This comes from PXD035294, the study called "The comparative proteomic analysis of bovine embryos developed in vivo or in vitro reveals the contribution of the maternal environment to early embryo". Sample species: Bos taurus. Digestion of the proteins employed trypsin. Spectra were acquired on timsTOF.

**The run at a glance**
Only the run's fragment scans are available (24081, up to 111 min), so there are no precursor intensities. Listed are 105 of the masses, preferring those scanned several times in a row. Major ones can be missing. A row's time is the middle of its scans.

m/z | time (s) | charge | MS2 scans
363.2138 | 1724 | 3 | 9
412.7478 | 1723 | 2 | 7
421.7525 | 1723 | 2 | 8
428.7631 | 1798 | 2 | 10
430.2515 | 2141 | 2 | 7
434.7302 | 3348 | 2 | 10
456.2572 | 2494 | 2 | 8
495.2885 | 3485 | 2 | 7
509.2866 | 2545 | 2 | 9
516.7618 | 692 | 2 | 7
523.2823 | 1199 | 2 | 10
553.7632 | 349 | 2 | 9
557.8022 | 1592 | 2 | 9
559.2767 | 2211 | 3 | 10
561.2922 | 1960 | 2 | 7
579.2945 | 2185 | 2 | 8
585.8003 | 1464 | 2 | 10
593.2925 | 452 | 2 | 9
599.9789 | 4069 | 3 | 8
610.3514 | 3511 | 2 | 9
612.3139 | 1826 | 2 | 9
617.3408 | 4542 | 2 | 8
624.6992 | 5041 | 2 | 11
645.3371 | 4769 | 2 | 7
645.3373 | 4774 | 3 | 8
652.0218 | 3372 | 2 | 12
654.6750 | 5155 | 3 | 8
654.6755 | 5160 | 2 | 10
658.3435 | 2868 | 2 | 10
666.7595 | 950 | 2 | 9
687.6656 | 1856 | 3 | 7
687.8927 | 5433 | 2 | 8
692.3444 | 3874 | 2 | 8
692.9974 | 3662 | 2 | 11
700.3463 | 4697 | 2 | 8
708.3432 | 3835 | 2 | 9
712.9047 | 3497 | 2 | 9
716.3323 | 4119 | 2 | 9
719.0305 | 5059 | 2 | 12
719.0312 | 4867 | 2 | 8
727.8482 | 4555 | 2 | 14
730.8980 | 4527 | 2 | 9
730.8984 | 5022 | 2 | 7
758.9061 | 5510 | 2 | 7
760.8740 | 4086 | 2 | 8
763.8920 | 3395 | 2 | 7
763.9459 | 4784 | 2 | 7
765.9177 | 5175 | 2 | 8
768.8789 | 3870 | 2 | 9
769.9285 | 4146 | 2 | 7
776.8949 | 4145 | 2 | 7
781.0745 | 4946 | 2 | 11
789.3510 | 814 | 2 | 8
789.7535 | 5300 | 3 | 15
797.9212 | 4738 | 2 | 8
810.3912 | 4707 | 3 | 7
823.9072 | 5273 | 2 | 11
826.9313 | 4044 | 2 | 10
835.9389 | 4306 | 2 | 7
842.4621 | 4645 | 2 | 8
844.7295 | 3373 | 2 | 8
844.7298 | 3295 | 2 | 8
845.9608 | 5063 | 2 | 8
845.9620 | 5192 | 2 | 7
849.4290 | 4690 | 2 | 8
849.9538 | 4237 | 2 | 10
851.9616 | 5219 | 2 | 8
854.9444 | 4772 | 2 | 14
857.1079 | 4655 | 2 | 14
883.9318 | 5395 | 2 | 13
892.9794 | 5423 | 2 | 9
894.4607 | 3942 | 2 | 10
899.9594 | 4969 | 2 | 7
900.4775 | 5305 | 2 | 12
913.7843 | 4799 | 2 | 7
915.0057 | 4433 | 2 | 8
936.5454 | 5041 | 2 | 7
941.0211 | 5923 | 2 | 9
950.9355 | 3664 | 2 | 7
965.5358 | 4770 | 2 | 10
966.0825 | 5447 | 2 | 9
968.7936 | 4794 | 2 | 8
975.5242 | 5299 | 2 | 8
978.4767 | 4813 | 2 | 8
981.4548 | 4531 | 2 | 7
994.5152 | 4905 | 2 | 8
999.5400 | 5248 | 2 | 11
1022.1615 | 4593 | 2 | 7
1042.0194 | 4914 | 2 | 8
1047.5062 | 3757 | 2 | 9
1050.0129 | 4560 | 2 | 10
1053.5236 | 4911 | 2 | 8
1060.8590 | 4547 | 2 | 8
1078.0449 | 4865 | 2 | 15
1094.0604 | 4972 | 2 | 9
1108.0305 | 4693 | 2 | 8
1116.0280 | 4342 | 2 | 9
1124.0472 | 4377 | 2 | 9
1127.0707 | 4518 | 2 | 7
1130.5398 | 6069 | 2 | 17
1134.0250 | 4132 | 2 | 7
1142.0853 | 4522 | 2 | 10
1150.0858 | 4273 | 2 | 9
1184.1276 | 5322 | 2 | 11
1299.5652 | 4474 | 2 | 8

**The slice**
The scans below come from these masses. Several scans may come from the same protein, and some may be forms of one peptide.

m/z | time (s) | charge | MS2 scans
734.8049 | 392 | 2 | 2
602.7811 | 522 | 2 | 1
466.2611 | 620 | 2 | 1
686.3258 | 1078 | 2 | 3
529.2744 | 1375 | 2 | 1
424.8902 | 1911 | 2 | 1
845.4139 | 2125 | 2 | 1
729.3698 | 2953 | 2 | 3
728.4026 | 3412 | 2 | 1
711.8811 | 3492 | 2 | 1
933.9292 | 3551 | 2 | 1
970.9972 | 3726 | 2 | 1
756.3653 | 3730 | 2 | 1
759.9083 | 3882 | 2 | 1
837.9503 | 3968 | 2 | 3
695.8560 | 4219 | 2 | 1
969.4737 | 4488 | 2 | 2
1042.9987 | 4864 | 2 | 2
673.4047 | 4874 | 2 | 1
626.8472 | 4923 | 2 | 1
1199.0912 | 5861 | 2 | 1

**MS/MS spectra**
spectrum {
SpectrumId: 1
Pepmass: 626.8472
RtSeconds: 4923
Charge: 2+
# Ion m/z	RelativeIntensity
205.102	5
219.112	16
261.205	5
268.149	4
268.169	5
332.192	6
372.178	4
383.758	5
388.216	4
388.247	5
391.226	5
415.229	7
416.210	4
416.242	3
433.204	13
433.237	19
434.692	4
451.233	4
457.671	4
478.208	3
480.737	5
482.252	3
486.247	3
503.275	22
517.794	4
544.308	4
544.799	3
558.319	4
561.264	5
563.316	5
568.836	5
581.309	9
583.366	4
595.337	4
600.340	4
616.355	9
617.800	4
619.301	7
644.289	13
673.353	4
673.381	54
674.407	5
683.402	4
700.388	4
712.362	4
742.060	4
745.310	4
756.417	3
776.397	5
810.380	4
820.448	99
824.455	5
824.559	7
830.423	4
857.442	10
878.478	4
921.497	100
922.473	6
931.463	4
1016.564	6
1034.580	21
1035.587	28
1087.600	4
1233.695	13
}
Assigned peaks: 219.112 b2; 332.192 b3; 388.247 y3; 415.229 b4-H2O; 433.204 internal-FGLD; 433.237 b4; 486.247 y4-NH3; 503.275 y4; 517.794 y9++; 544.308 y10-H2O++; 544.799 y10-NH3++; 616.355 y5; 673.381 y6; 820.448 y7; 921.497 y8; 1016.564 y9-H2O; 1034.580 y9; 1087.600 y10-H2O
Leading candidate: FALTFGLDQLK
Match probability: 90%
Other possibilities: FALTFGLDQIK [10%]
Protein: Cohesin subunit SA (STAG2, G3X6R3)

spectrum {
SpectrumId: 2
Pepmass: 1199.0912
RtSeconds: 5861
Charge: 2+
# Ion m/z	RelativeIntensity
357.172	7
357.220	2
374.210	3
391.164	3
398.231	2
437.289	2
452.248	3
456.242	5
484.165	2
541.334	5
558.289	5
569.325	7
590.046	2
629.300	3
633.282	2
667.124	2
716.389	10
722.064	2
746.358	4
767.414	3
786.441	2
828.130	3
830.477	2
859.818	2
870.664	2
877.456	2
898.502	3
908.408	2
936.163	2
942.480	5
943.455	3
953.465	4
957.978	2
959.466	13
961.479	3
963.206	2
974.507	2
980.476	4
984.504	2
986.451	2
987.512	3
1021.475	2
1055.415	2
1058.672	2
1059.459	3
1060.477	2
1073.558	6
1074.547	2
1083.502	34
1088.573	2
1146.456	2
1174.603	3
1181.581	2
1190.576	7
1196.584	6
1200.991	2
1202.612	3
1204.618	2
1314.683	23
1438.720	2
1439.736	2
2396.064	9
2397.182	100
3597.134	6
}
Assigned peaks: 357.172 b4; 456.242 b5; 569.325 b6; 629.300 y5; 716.389 b7; 959.466 b9; 986.451 y8; 1083.502 y9; 1190.576 parent-NH3++; 1196.584 y10; 1314.683 b12; 1438.720 y12; 2397.182 parent
Leading candidate: AGVEVLFNELEIPVEEYSFGR
Match probability: 90%
Protein: Myosin IB (MYO1B, A0ABI0NT79)

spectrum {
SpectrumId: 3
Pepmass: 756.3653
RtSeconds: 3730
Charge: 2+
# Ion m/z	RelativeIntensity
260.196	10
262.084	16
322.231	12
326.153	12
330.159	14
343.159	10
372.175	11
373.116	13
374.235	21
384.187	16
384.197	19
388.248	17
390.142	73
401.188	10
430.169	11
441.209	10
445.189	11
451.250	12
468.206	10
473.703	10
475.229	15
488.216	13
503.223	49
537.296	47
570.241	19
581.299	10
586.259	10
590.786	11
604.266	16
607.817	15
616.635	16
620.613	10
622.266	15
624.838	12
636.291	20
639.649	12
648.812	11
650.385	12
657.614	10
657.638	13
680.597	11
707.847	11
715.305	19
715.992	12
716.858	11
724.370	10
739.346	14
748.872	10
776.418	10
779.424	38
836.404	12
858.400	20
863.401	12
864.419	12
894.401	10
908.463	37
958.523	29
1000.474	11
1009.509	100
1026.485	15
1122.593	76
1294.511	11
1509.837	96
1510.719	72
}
Assigned peaks: 260.196 y2; 262.084 b2; 372.175 internal-EEL; 373.116 b3-NH3; 374.235 y3; 390.142 b3; 475.229 a4; 503.223 b4; 537.296 y4; 586.259 b5-H2O; 604.266 b5; 650.385 y5; 715.305 b6-H2O; 724.370 parent-CH4SO++; 779.424 y6; 908.463 y7; 1009.509 y8; 1122.593 y9
Leading candidate: M(ox)NQLTEELYNLK
Match probability: 99%
Protein: A-kinase anchoring protein 9 (AKAP9, A0A3Q1MK49)

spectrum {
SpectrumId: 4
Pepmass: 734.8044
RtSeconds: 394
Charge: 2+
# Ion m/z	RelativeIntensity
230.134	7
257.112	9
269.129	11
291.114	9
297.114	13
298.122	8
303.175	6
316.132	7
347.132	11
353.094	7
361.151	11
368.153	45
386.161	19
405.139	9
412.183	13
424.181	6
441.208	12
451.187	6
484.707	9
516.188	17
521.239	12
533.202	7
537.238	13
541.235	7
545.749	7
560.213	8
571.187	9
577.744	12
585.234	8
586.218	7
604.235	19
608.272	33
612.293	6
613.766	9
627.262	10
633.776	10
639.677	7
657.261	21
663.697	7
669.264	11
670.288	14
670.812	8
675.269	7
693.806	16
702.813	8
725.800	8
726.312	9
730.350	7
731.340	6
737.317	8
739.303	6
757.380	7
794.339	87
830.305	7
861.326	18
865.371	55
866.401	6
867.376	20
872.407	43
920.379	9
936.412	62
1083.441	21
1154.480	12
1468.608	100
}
Assigned peaks: 297.114 b4-H2O; 303.175 y2; 347.132 internal-M(ox)AQ; 361.151 internal-AAM(ox)A; 368.153 b5-H2O; 386.161 b5; 424.181 y8-H2O++; 521.239 y4; 533.202 b6; 545.749 y11-CH4SO++; 577.744 y11++; 586.218 b7-H2O; 604.235 b7; 608.272 y5; 657.261 b8-H2O; 670.288 y14++; 675.269 b8; 725.800 parent-H2O++; 737.317 y6; 794.339 y7; 861.326 b10; 865.371 y8; 872.407 y9-CH4SO; 936.412 y9; 1083.441 y10; 1154.480 y11; 1468.608 parent
Leading candidate: EGGAAM(ox)AAGESM(ox)AQR
Match probability: 99%
Protein: Oligoribonuclease, mitochondrial (REXO2, A2VE52)

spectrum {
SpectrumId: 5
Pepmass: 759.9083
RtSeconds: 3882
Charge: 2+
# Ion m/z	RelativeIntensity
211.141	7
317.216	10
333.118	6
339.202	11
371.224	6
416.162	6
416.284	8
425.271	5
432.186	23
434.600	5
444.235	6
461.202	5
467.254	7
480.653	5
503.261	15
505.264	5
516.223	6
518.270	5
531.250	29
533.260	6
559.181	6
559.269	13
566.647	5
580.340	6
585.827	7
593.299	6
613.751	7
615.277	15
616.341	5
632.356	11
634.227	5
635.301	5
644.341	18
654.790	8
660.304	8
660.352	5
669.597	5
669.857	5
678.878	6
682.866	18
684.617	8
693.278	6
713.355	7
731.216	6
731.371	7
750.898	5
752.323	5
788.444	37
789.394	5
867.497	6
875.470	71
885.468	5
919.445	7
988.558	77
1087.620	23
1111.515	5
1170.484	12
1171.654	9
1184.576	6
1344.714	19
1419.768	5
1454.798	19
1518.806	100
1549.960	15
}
Assigned peaks: 317.216 y3; 333.118 internal-GQM(ox); 371.224 internal-TVLG; 416.284 y4; 432.186 b4; 467.254 b5-CH4SO; 503.261 a5; 531.250 b5; 580.340 b6-CH4SO; 616.341 a6; 632.356 y6; 644.341 b6; 713.355 b7-H2O; 731.371 b7; 750.898 parent-H2O++; 788.444 y8; 875.470 y9; 988.558 y10; 1087.620 y11; 1184.576 b12-H2O; 1344.714 y13-H2O; 1518.806 parent
Leading candidate: VGQM(ox)VLSGVDTVLGK
Match probability: 99%
Protein: Perilipin (PLIN3, Q3SX32)

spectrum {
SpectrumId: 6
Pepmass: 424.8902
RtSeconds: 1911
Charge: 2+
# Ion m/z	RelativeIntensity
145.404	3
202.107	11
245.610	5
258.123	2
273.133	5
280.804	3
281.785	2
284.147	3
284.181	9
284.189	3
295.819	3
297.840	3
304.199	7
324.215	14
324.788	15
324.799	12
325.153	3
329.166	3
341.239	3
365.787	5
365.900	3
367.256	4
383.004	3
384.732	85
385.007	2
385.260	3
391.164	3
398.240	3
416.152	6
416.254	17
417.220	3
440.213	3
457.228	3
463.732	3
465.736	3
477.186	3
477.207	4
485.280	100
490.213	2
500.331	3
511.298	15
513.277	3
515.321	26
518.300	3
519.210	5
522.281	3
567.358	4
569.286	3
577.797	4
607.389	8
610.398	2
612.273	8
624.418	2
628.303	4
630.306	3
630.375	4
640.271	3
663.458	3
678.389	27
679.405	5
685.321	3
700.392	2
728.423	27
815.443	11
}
Assigned peaks: none made
Leading candidate: unknown

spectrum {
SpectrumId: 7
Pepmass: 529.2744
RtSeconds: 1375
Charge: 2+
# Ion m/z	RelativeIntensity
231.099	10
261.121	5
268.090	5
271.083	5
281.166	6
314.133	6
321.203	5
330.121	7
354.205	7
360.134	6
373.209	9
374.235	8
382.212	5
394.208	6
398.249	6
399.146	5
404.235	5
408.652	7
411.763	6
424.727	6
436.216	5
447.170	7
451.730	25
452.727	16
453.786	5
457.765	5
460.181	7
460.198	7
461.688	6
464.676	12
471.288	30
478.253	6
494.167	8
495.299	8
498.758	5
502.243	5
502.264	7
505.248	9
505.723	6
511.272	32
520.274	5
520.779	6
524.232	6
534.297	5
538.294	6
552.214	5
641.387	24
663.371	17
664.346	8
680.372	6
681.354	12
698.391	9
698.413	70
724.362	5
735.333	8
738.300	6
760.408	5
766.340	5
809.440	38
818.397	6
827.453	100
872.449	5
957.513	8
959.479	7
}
Assigned peaks: 231.099 b2; 321.203 y6++; 360.134 b3; 374.235 y3; 399.146 b4-H2O; 471.288 y4; 520.274 parent-H2O++; 520.779 parent-H2O++ isotope; 641.387 y6; 698.413 y7; 809.440 y8-H2O; 827.453 y8
Leading candidate: TEEGLGPNIK
Match probability: 99%
Protein: Dolichyl-diphosphooligosaccharide--protein glycosyltransferase subunit STT3B (STT3B, A5D7G6)

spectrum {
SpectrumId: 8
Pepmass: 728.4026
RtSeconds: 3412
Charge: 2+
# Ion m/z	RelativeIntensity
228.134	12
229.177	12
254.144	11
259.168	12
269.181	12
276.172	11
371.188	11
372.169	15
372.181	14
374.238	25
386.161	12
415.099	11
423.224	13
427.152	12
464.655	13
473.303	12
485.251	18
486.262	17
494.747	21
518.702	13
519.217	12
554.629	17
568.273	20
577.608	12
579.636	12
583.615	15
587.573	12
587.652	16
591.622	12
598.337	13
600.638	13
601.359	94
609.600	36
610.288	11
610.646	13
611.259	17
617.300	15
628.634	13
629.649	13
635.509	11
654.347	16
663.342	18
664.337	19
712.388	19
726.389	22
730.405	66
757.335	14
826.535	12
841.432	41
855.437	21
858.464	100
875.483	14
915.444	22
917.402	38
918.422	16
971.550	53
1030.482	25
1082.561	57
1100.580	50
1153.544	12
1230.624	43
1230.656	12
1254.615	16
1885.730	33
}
Assigned peaks: 371.188 internal-ELQ; 374.238 y3; 386.161 internal-QEQ; 473.303 y4; 485.251 b4; 598.337 b5; 601.359 y5; 663.342 y11-NH3++; 712.388 y6-H2O; 726.389 b6; 730.405 y6; 841.432 y7-NH3; 855.437 b7; 858.464 y7; 971.550 y8; 1082.561 b9; 1100.580 y9
Leading candidate: LLEELQEQVVQK
Match probability: 99%
Protein: A-kinase anchoring protein 9 (AKAP9, A0A3Q1MK49)

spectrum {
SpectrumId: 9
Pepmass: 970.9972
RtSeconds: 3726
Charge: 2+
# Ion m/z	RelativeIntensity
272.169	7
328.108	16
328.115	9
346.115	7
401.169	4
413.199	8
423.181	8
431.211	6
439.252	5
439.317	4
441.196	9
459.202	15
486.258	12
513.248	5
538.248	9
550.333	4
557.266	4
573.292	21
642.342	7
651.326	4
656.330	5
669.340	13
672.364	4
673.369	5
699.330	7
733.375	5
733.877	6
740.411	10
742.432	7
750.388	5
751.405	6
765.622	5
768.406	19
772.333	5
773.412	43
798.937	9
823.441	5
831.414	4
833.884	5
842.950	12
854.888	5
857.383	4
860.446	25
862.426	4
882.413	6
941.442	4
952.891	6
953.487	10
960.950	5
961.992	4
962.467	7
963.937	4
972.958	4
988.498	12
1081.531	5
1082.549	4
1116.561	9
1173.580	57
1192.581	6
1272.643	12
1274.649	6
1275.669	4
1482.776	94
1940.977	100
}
Assigned peaks: 272.169 y2; 328.115 b3-H2O; 346.115 b3; 431.211 a4; 441.196 b4-H2O; 459.202 b4; 486.258 y4; 538.248 b5-H2O; 573.292 y5; 651.326 b6-H2O; 669.340 b6; 672.364 y6; 733.375 y14-NH3++; 733.877 y14-NH3++ isotope; 740.411 a7; 750.388 b7-H2O; 768.406 b7; 773.412 y7; 860.446 y8; 953.487 b9; 961.992 parent-H2O++; 962.467 parent-NH3++; 988.498 y9; 1081.531 b10; 1116.561 y10; 1173.580 y11; 1272.643 y12; 1482.776 y14; 1940.977 parent
Leading candidate: EESLPLVGQQSTVSDVPR
Match probability: 99%
Protein: Fibronectin (FN1, P07589)

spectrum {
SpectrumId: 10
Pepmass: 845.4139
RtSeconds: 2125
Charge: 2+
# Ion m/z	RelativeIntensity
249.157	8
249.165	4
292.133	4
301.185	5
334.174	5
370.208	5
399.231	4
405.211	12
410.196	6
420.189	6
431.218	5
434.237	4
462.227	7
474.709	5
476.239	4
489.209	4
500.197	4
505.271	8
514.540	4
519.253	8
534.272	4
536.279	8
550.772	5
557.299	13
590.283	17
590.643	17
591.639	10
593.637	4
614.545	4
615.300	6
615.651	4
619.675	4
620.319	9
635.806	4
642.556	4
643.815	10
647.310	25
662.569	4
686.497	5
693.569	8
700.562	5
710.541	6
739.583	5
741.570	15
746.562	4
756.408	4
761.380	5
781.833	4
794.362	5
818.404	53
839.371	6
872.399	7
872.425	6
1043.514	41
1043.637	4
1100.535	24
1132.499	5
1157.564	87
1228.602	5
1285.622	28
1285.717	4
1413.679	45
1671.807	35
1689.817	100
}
Assigned peaks: 249.157 a2; 301.185 y3; 405.211 b3; 434.237 a4; 462.227 b4; 550.772 y13++; 557.299 y6; 590.283 b6; 647.310 b7; 761.380 y8; 818.404 y9; 872.425 b10; 1043.514 y12; 1100.535 y13; 1157.564 y14; 1228.602 y15; 1285.622 y16; 1413.679 y17; 1689.817 parent
Leading candidate: LYQGAGGPGAGGFGAQGPK
Match probability: 99%
Protein: Heat shock 70 kDa protein 1A (HSPA1A, Q27975) (or a close relative)

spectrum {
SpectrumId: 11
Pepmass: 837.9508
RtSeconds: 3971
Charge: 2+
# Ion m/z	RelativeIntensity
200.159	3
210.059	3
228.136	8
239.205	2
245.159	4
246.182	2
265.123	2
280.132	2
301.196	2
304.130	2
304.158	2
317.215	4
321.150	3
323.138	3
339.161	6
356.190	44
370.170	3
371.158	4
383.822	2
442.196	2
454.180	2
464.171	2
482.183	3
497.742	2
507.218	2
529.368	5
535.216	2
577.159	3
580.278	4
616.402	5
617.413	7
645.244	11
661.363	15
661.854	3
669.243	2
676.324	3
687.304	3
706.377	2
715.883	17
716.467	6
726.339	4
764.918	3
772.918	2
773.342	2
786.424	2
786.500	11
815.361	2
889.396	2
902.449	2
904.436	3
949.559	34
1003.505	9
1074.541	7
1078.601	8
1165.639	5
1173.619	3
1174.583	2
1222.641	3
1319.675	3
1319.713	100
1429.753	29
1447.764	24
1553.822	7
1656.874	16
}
Assigned peaks: 228.136 b2; 246.182 y2; 317.215 y3; 339.161 b3-NH3; 356.190 b3; 370.170 internal-QPGS; 529.368 y5; 580.278 b6-NH3; 616.402 y6; 715.883 y14-NH3++; 726.339 b7; 786.500 y8; 889.396 b8; 949.559 y9; 1078.601 y10; 1165.639 y11; 1222.641 y12; 1319.713 y13; 1429.753 b14; 1447.764 y14
Leading candidate: NLQPGSEYAVSLVAVK
Match probability: 99%
Protein: Fibronectin (FN1, P07589)

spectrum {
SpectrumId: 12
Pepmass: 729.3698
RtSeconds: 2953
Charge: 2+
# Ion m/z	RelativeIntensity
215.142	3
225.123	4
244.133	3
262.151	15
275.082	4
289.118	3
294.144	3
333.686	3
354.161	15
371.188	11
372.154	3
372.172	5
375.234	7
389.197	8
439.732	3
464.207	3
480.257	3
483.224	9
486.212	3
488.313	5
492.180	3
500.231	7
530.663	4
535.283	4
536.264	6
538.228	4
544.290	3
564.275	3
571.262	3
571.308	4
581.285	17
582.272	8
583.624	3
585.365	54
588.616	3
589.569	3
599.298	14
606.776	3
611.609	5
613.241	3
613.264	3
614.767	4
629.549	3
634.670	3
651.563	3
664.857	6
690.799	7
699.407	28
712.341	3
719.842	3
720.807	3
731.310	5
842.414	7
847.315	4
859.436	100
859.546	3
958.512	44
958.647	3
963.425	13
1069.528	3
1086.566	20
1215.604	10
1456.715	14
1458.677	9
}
Assigned peaks: 215.142 a2; 225.123 b2-H2O; 244.133 y2-H2O; 262.151 y2; 354.161 b3-H2O; 371.188 internal-LEQ; 372.172 b3; 375.234 y3; 488.313 y4; 500.231 b4; 535.283 y9-NH3++; 571.308 a5; 581.285 b5-H2O; 582.272 b5-NH3; 585.365 y5; 599.298 b5; 664.857 y11++; 699.407 y6; 842.414 y7-NH3; 859.436 y7; 958.512 y8; 1069.528 y9-NH3; 1086.566 y9; 1215.604 y10
Leading candidate: ELEQVC(cam)NPIISR
Match probability: 99%
Protein: Heat shock 70 kDa protein 1A (HSPA1A, Q27975) (or a close relative)

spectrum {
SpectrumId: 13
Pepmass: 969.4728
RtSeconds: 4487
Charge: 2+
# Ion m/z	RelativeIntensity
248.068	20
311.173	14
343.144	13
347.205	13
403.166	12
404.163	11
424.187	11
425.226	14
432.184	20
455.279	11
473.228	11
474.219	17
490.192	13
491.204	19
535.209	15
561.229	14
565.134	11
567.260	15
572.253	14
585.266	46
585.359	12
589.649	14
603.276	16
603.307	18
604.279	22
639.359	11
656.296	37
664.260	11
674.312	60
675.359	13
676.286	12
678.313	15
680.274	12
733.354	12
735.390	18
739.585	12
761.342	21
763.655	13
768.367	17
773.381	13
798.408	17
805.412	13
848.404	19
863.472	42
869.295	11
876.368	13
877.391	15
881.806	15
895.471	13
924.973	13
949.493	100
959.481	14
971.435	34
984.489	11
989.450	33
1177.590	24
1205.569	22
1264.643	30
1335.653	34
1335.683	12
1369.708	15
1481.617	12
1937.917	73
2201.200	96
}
Assigned peaks: 403.166 b3; 432.184 internal-C(cam)SLA; 490.192 b4; 585.266 b5-H2O; 603.276 b5; 656.296 b6-H2O; 674.312 b6; 761.342 b7; 848.404 y15++; 876.368 b8; 949.493 y8; 971.435 b9-H2O; 989.450 b9; 1177.590 y10; 1264.643 y11; 1335.683 y12
Leading candidate: ELC(cam)SLASDLSQPDLVYK
Match probability: 99%
Protein: Proteasome adapter and scaffold protein ECM29 (ECPAS, A0A3Q1MHX1)

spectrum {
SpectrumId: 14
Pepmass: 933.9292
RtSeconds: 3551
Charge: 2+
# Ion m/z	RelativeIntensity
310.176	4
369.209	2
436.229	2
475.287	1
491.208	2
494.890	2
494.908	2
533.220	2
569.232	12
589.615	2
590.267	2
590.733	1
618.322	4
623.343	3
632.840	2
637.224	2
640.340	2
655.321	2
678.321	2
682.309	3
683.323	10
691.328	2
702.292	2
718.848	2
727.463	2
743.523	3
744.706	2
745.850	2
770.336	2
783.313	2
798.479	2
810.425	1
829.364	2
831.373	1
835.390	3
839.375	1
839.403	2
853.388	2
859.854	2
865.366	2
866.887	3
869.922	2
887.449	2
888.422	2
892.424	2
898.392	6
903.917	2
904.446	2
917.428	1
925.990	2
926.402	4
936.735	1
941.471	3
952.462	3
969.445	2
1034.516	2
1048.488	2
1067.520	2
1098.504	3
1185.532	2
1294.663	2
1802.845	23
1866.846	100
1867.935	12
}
Assigned peaks: 310.176 y2; 569.232 b4; 618.322 b5-CH4SO; 682.309 b5; 770.336 b13-H2O++; 839.403 y14++; 898.392 y7; 1048.488 b9-H2O; 1098.504 y9; 1185.532 y10; 1866.846 parent
Leading candidate: (ac)-M(ox)LEHLSSLPTQM(ox)DYK
Match probability: 90%
Protein: Signal peptidase complex subunit 1 (SPCS1, Q3T134)

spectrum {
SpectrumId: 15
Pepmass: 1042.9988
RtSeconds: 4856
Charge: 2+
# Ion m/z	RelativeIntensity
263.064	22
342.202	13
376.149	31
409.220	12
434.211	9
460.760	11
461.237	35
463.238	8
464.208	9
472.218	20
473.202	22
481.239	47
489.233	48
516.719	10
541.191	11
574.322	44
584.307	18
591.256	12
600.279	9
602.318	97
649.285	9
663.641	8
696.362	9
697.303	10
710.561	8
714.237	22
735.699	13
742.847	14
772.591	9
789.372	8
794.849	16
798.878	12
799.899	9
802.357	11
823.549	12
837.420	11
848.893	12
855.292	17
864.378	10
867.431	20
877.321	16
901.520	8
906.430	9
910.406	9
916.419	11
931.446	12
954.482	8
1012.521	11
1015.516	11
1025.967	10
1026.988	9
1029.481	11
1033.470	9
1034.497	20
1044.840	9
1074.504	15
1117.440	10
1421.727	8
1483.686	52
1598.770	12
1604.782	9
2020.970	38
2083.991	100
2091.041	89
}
Assigned peaks: 263.064 b2; 376.149 b3; 461.237 a4; 464.208 y4-NH3; 473.202 internal-PEM(ox)V; 481.239 y4; 489.233 b4; 574.322 a5; 584.307 b5-H2O; 602.318 b5; 798.878 y15++; 867.431 y8; 954.482 y9; 1034.497 parent-NH3++; 1074.504 b9; 1483.686 y14; 1604.782 b15
Leading candidate: DM(ox)IILPEM(ox)VGSMVGVYNGK
Match probability: 90%
Protein: Small ribosomal subunit protein uS19 (RPS15, Q56K10)

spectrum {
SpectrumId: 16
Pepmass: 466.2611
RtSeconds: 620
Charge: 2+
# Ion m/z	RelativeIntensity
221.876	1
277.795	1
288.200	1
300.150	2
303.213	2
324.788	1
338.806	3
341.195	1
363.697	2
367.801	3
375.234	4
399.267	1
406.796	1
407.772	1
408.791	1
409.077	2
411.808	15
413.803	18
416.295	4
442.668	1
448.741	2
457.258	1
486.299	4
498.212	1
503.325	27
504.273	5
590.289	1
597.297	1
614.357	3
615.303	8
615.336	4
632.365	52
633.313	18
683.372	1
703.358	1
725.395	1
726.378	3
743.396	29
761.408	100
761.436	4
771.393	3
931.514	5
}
Assigned peaks: 300.150 b3; 303.213 y2; 399.267 y3-NH3; 416.295 y3; 457.258 parent-H2O++; 486.299 y4-NH3; 498.212 b5-H2O; 503.325 y4; 614.357 y5-H2O; 615.336 y5-NH3; 632.365 y5; 743.396 y6-H2O; 761.408 y6; 931.514 parent
Leading candidate: GIEESLRK
Match probability: 99%
Protein: Hydroxyacyl-coenzyme A dehydrogenase, mitochondrial (HADH, F1N338)

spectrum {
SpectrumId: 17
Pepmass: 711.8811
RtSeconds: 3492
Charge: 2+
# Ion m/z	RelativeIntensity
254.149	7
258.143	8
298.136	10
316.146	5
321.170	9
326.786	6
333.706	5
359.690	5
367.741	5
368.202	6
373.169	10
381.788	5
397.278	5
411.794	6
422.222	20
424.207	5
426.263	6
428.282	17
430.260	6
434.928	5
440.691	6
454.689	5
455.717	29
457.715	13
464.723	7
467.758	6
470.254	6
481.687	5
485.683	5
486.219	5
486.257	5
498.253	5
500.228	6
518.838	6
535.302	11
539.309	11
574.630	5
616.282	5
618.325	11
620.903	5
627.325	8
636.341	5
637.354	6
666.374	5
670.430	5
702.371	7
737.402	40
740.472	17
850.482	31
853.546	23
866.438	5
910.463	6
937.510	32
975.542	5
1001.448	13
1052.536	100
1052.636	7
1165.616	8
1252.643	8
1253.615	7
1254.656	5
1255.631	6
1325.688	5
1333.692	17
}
Assigned peaks: 258.143 b3; 298.136 internal-SLD-H2O; 316.146 internal-SLD; 321.170 y3; 422.222 y4; 486.257 b5; 535.302 y5; 618.325 y12-NH3++; 636.341 y6; 737.402 y7; 850.482 y8; 937.510 y9; 1052.536 y10; 1165.616 y11; 1252.643 y12
Leading candidate: VASLDSLTTITSSK
Match probability: 99%
Protein: RNA helicase (A0AAA9TSS4)

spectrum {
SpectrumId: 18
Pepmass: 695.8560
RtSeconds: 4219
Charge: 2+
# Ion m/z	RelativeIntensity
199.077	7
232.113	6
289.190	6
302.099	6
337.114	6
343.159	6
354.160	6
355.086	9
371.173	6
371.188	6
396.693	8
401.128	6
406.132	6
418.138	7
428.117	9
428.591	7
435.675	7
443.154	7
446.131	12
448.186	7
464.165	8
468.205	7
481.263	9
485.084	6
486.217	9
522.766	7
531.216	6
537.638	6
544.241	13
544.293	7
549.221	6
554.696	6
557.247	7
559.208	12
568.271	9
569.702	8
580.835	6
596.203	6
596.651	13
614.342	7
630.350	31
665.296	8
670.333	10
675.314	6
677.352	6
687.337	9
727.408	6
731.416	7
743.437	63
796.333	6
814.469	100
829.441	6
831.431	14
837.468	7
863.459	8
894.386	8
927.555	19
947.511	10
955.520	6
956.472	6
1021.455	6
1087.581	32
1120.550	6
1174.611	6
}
Assigned peaks: 343.159 internal-LND; 446.131 b4-H2O; 544.293 y9++; 559.208 b5-H2O; 630.350 y5; 687.337 parent-NH3++; 743.437 y6; 814.469 y7; 927.555 y8; 1087.581 y9; 1174.611 y10
Leading candidate: ESSC(cam)LALNDLLR
Match probability: 90%
Protein: Proteasome adapter and scaffold protein ECM29 (ECPAS, A0A3Q1MHX1)

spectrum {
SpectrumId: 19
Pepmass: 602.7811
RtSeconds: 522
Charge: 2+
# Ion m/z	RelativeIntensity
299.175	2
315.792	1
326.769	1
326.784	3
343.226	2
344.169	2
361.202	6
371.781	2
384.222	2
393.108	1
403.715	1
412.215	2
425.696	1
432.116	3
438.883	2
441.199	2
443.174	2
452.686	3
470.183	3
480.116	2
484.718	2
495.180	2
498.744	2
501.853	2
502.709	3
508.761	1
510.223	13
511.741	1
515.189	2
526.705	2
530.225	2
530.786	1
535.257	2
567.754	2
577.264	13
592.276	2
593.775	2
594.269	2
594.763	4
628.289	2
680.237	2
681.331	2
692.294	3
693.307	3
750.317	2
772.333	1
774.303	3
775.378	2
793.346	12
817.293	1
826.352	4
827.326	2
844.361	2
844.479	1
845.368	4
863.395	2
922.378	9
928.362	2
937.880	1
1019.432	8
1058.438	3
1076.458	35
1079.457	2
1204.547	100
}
Assigned peaks: 344.169 y2-NH3; 384.222 a4; 412.215 b4; 443.174 internal-PETD; 452.686 y7-H2O++; 510.223 y8++; 530.225 y9-NH3++; 577.264 y4; 593.775 parent-H2O++; 594.269 parent-NH3++; 628.289 b6; 692.294 y5; 793.346 y6; 826.352 b8-H2O; 827.326 b8-NH3; 844.361 b8; 922.378 y7; 1019.432 y8; 1058.438 y9-H2O; 1076.458 y9; 1204.547 parent
Leading candidate: KGPETDSEWR
Match probability: 99%
Protein: Eukaryotic translation initiation factor 3 subunit A (EIF3A, A0AAA9S6A7)

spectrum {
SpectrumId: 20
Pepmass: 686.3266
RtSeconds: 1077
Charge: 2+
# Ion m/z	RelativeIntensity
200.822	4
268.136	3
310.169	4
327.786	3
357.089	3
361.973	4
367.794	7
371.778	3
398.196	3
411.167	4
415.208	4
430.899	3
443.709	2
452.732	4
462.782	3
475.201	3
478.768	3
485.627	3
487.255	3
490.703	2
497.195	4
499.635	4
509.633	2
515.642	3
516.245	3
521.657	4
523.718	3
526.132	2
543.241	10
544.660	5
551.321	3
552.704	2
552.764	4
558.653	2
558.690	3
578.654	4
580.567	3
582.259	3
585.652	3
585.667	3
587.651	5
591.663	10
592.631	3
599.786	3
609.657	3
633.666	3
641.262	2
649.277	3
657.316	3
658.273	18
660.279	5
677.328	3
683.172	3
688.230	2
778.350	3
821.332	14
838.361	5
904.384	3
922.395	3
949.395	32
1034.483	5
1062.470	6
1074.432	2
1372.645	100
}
Assigned peaks: 268.136 b2-NH3; 310.169 y2; 411.167 b6++; 415.208 y6++; 475.201 b7++; 543.241 b4; 551.321 y4; 641.262 b5-NH3; 658.273 b5; 677.328 parent-H2O++; 821.332 b6; 949.395 b7; 1034.483 a8; 1062.470 b8
Leading candidate: RQEEDYQLYK
Match probability: 99%
Protein: Retinoic acid receptor responder (Tazarotene induced) 1 (RARRES1, Q0P5D6)

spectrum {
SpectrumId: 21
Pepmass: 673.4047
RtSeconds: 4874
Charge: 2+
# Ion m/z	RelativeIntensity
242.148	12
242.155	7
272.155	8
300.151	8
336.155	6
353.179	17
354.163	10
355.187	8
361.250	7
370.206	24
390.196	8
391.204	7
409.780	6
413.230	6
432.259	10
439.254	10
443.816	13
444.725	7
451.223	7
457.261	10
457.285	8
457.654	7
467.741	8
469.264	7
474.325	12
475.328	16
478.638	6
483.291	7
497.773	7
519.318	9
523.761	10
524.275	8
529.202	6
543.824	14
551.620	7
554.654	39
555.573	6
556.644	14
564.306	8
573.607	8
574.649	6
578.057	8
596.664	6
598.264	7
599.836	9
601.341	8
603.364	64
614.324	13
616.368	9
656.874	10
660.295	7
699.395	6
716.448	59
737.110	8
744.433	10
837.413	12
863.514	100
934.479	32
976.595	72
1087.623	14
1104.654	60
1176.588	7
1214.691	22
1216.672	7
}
Assigned peaks: 242.148 b2; 353.179 b3-NH3; 370.206 b3; 390.196 internal-FIE; 432.259 y7++; 457.261 internal-IELT; 474.325 y4; 483.291 b4; 543.824 y9-H2O++; 603.364 y5; 716.448 y6; 863.514 y7; 976.595 y8; 1087.623 y9-NH3; 1104.654 y9; 1214.691 y10-H2O
Leading candidate: LQQLFIELTLK
Match probability: 50%
Other possibilities: LQQIFIELTLK [50%]
Protein: Myosin IB (MYO1B, A0ABI0NT79)

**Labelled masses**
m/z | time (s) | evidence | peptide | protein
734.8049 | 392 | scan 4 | EGGAAM(ox)AAGESM(ox)AQR | REXO2
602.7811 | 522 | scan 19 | KGPETDSEWR | EIF3A
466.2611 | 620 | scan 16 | GIEESLRK | HADH
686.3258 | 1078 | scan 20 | RQEEDYQLYK | RARRES1
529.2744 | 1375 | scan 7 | TEEGLGPNIK | STT3B
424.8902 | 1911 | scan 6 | unknown | -
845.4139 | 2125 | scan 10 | LYQGAGGPGAGGFGAQGPK | HSPA1A (or a close relative)
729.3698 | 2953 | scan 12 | ELEQVC(cam)NPIISR | HSPA1A (or a close relative)
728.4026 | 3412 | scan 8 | LLEELQEQVVQK | AKAP9
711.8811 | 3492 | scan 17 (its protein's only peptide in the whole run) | VASLDSLTTITSSK | RNA helicase (A0AAA9TSS4) (rests on one peptide)
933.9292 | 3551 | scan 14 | (ac)-M(ox)LEHLSSLPTQM(ox)DYK | SPCS1
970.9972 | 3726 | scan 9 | EESLPLVGQQSTVSDVPR | FN1
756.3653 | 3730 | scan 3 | M(ox)NQLTEELYNLK | AKAP9
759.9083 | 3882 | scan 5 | VGQM(ox)VLSGVDTVLGK | PLIN3
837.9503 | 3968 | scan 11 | NLQPGSEYAVSLVAVK | FN1
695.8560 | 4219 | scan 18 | ESSC(cam)LALNDLLR | ECPAS
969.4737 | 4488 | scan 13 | ELC(cam)SLASDLSQPDLVYK | ECPAS
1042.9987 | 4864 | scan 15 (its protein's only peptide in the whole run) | DM(ox)IILPEM(ox)VGSMVGVYNGK | RPS15 (rests on one peptide)
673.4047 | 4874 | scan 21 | LQQLFIELTLK (I or L uncertain) | MYO1B
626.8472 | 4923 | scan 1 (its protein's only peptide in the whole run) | FALTFGLDQLK | STAG2 (rests on one peptide)
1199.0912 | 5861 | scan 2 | AGVEVLFNELEIPVEEYSFGR | MYO1B

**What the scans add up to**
- Scans 2 and 21: 2 peptides of Myosin IB (MYO1B, A0ABI0NT79). These scans cover residues 482-492 and 733-753 of its 1149 residues.
- Scans 3 and 8: 2 peptides of A-kinase anchoring protein 9 (AKAP9, A0A3Q1MK49). These scans cover residues 511-522 and 2565-2576 of its 4049 residues.
- Scans 9 and 11: 2 peptides of Fibronectin (FN1, P07589). These scans cover residues 1056-1071 and 1527-1544 of its 2478 residues.
- Scans 10 and 12: 2 peptides of Heat shock 70 kDa protein 1A (HSPA1A, Q27975). These scans cover residues 598-628 of its 641 residues. Each could also come from a close relative.
- Scans 13 and 18: 2 peptides of Proteasome adapter and scaffold protein ECM29 (ECPAS, A0A3Q1MHX1). These scans cover residues 1083-1099 and 1195-1206 of its 1860 residues.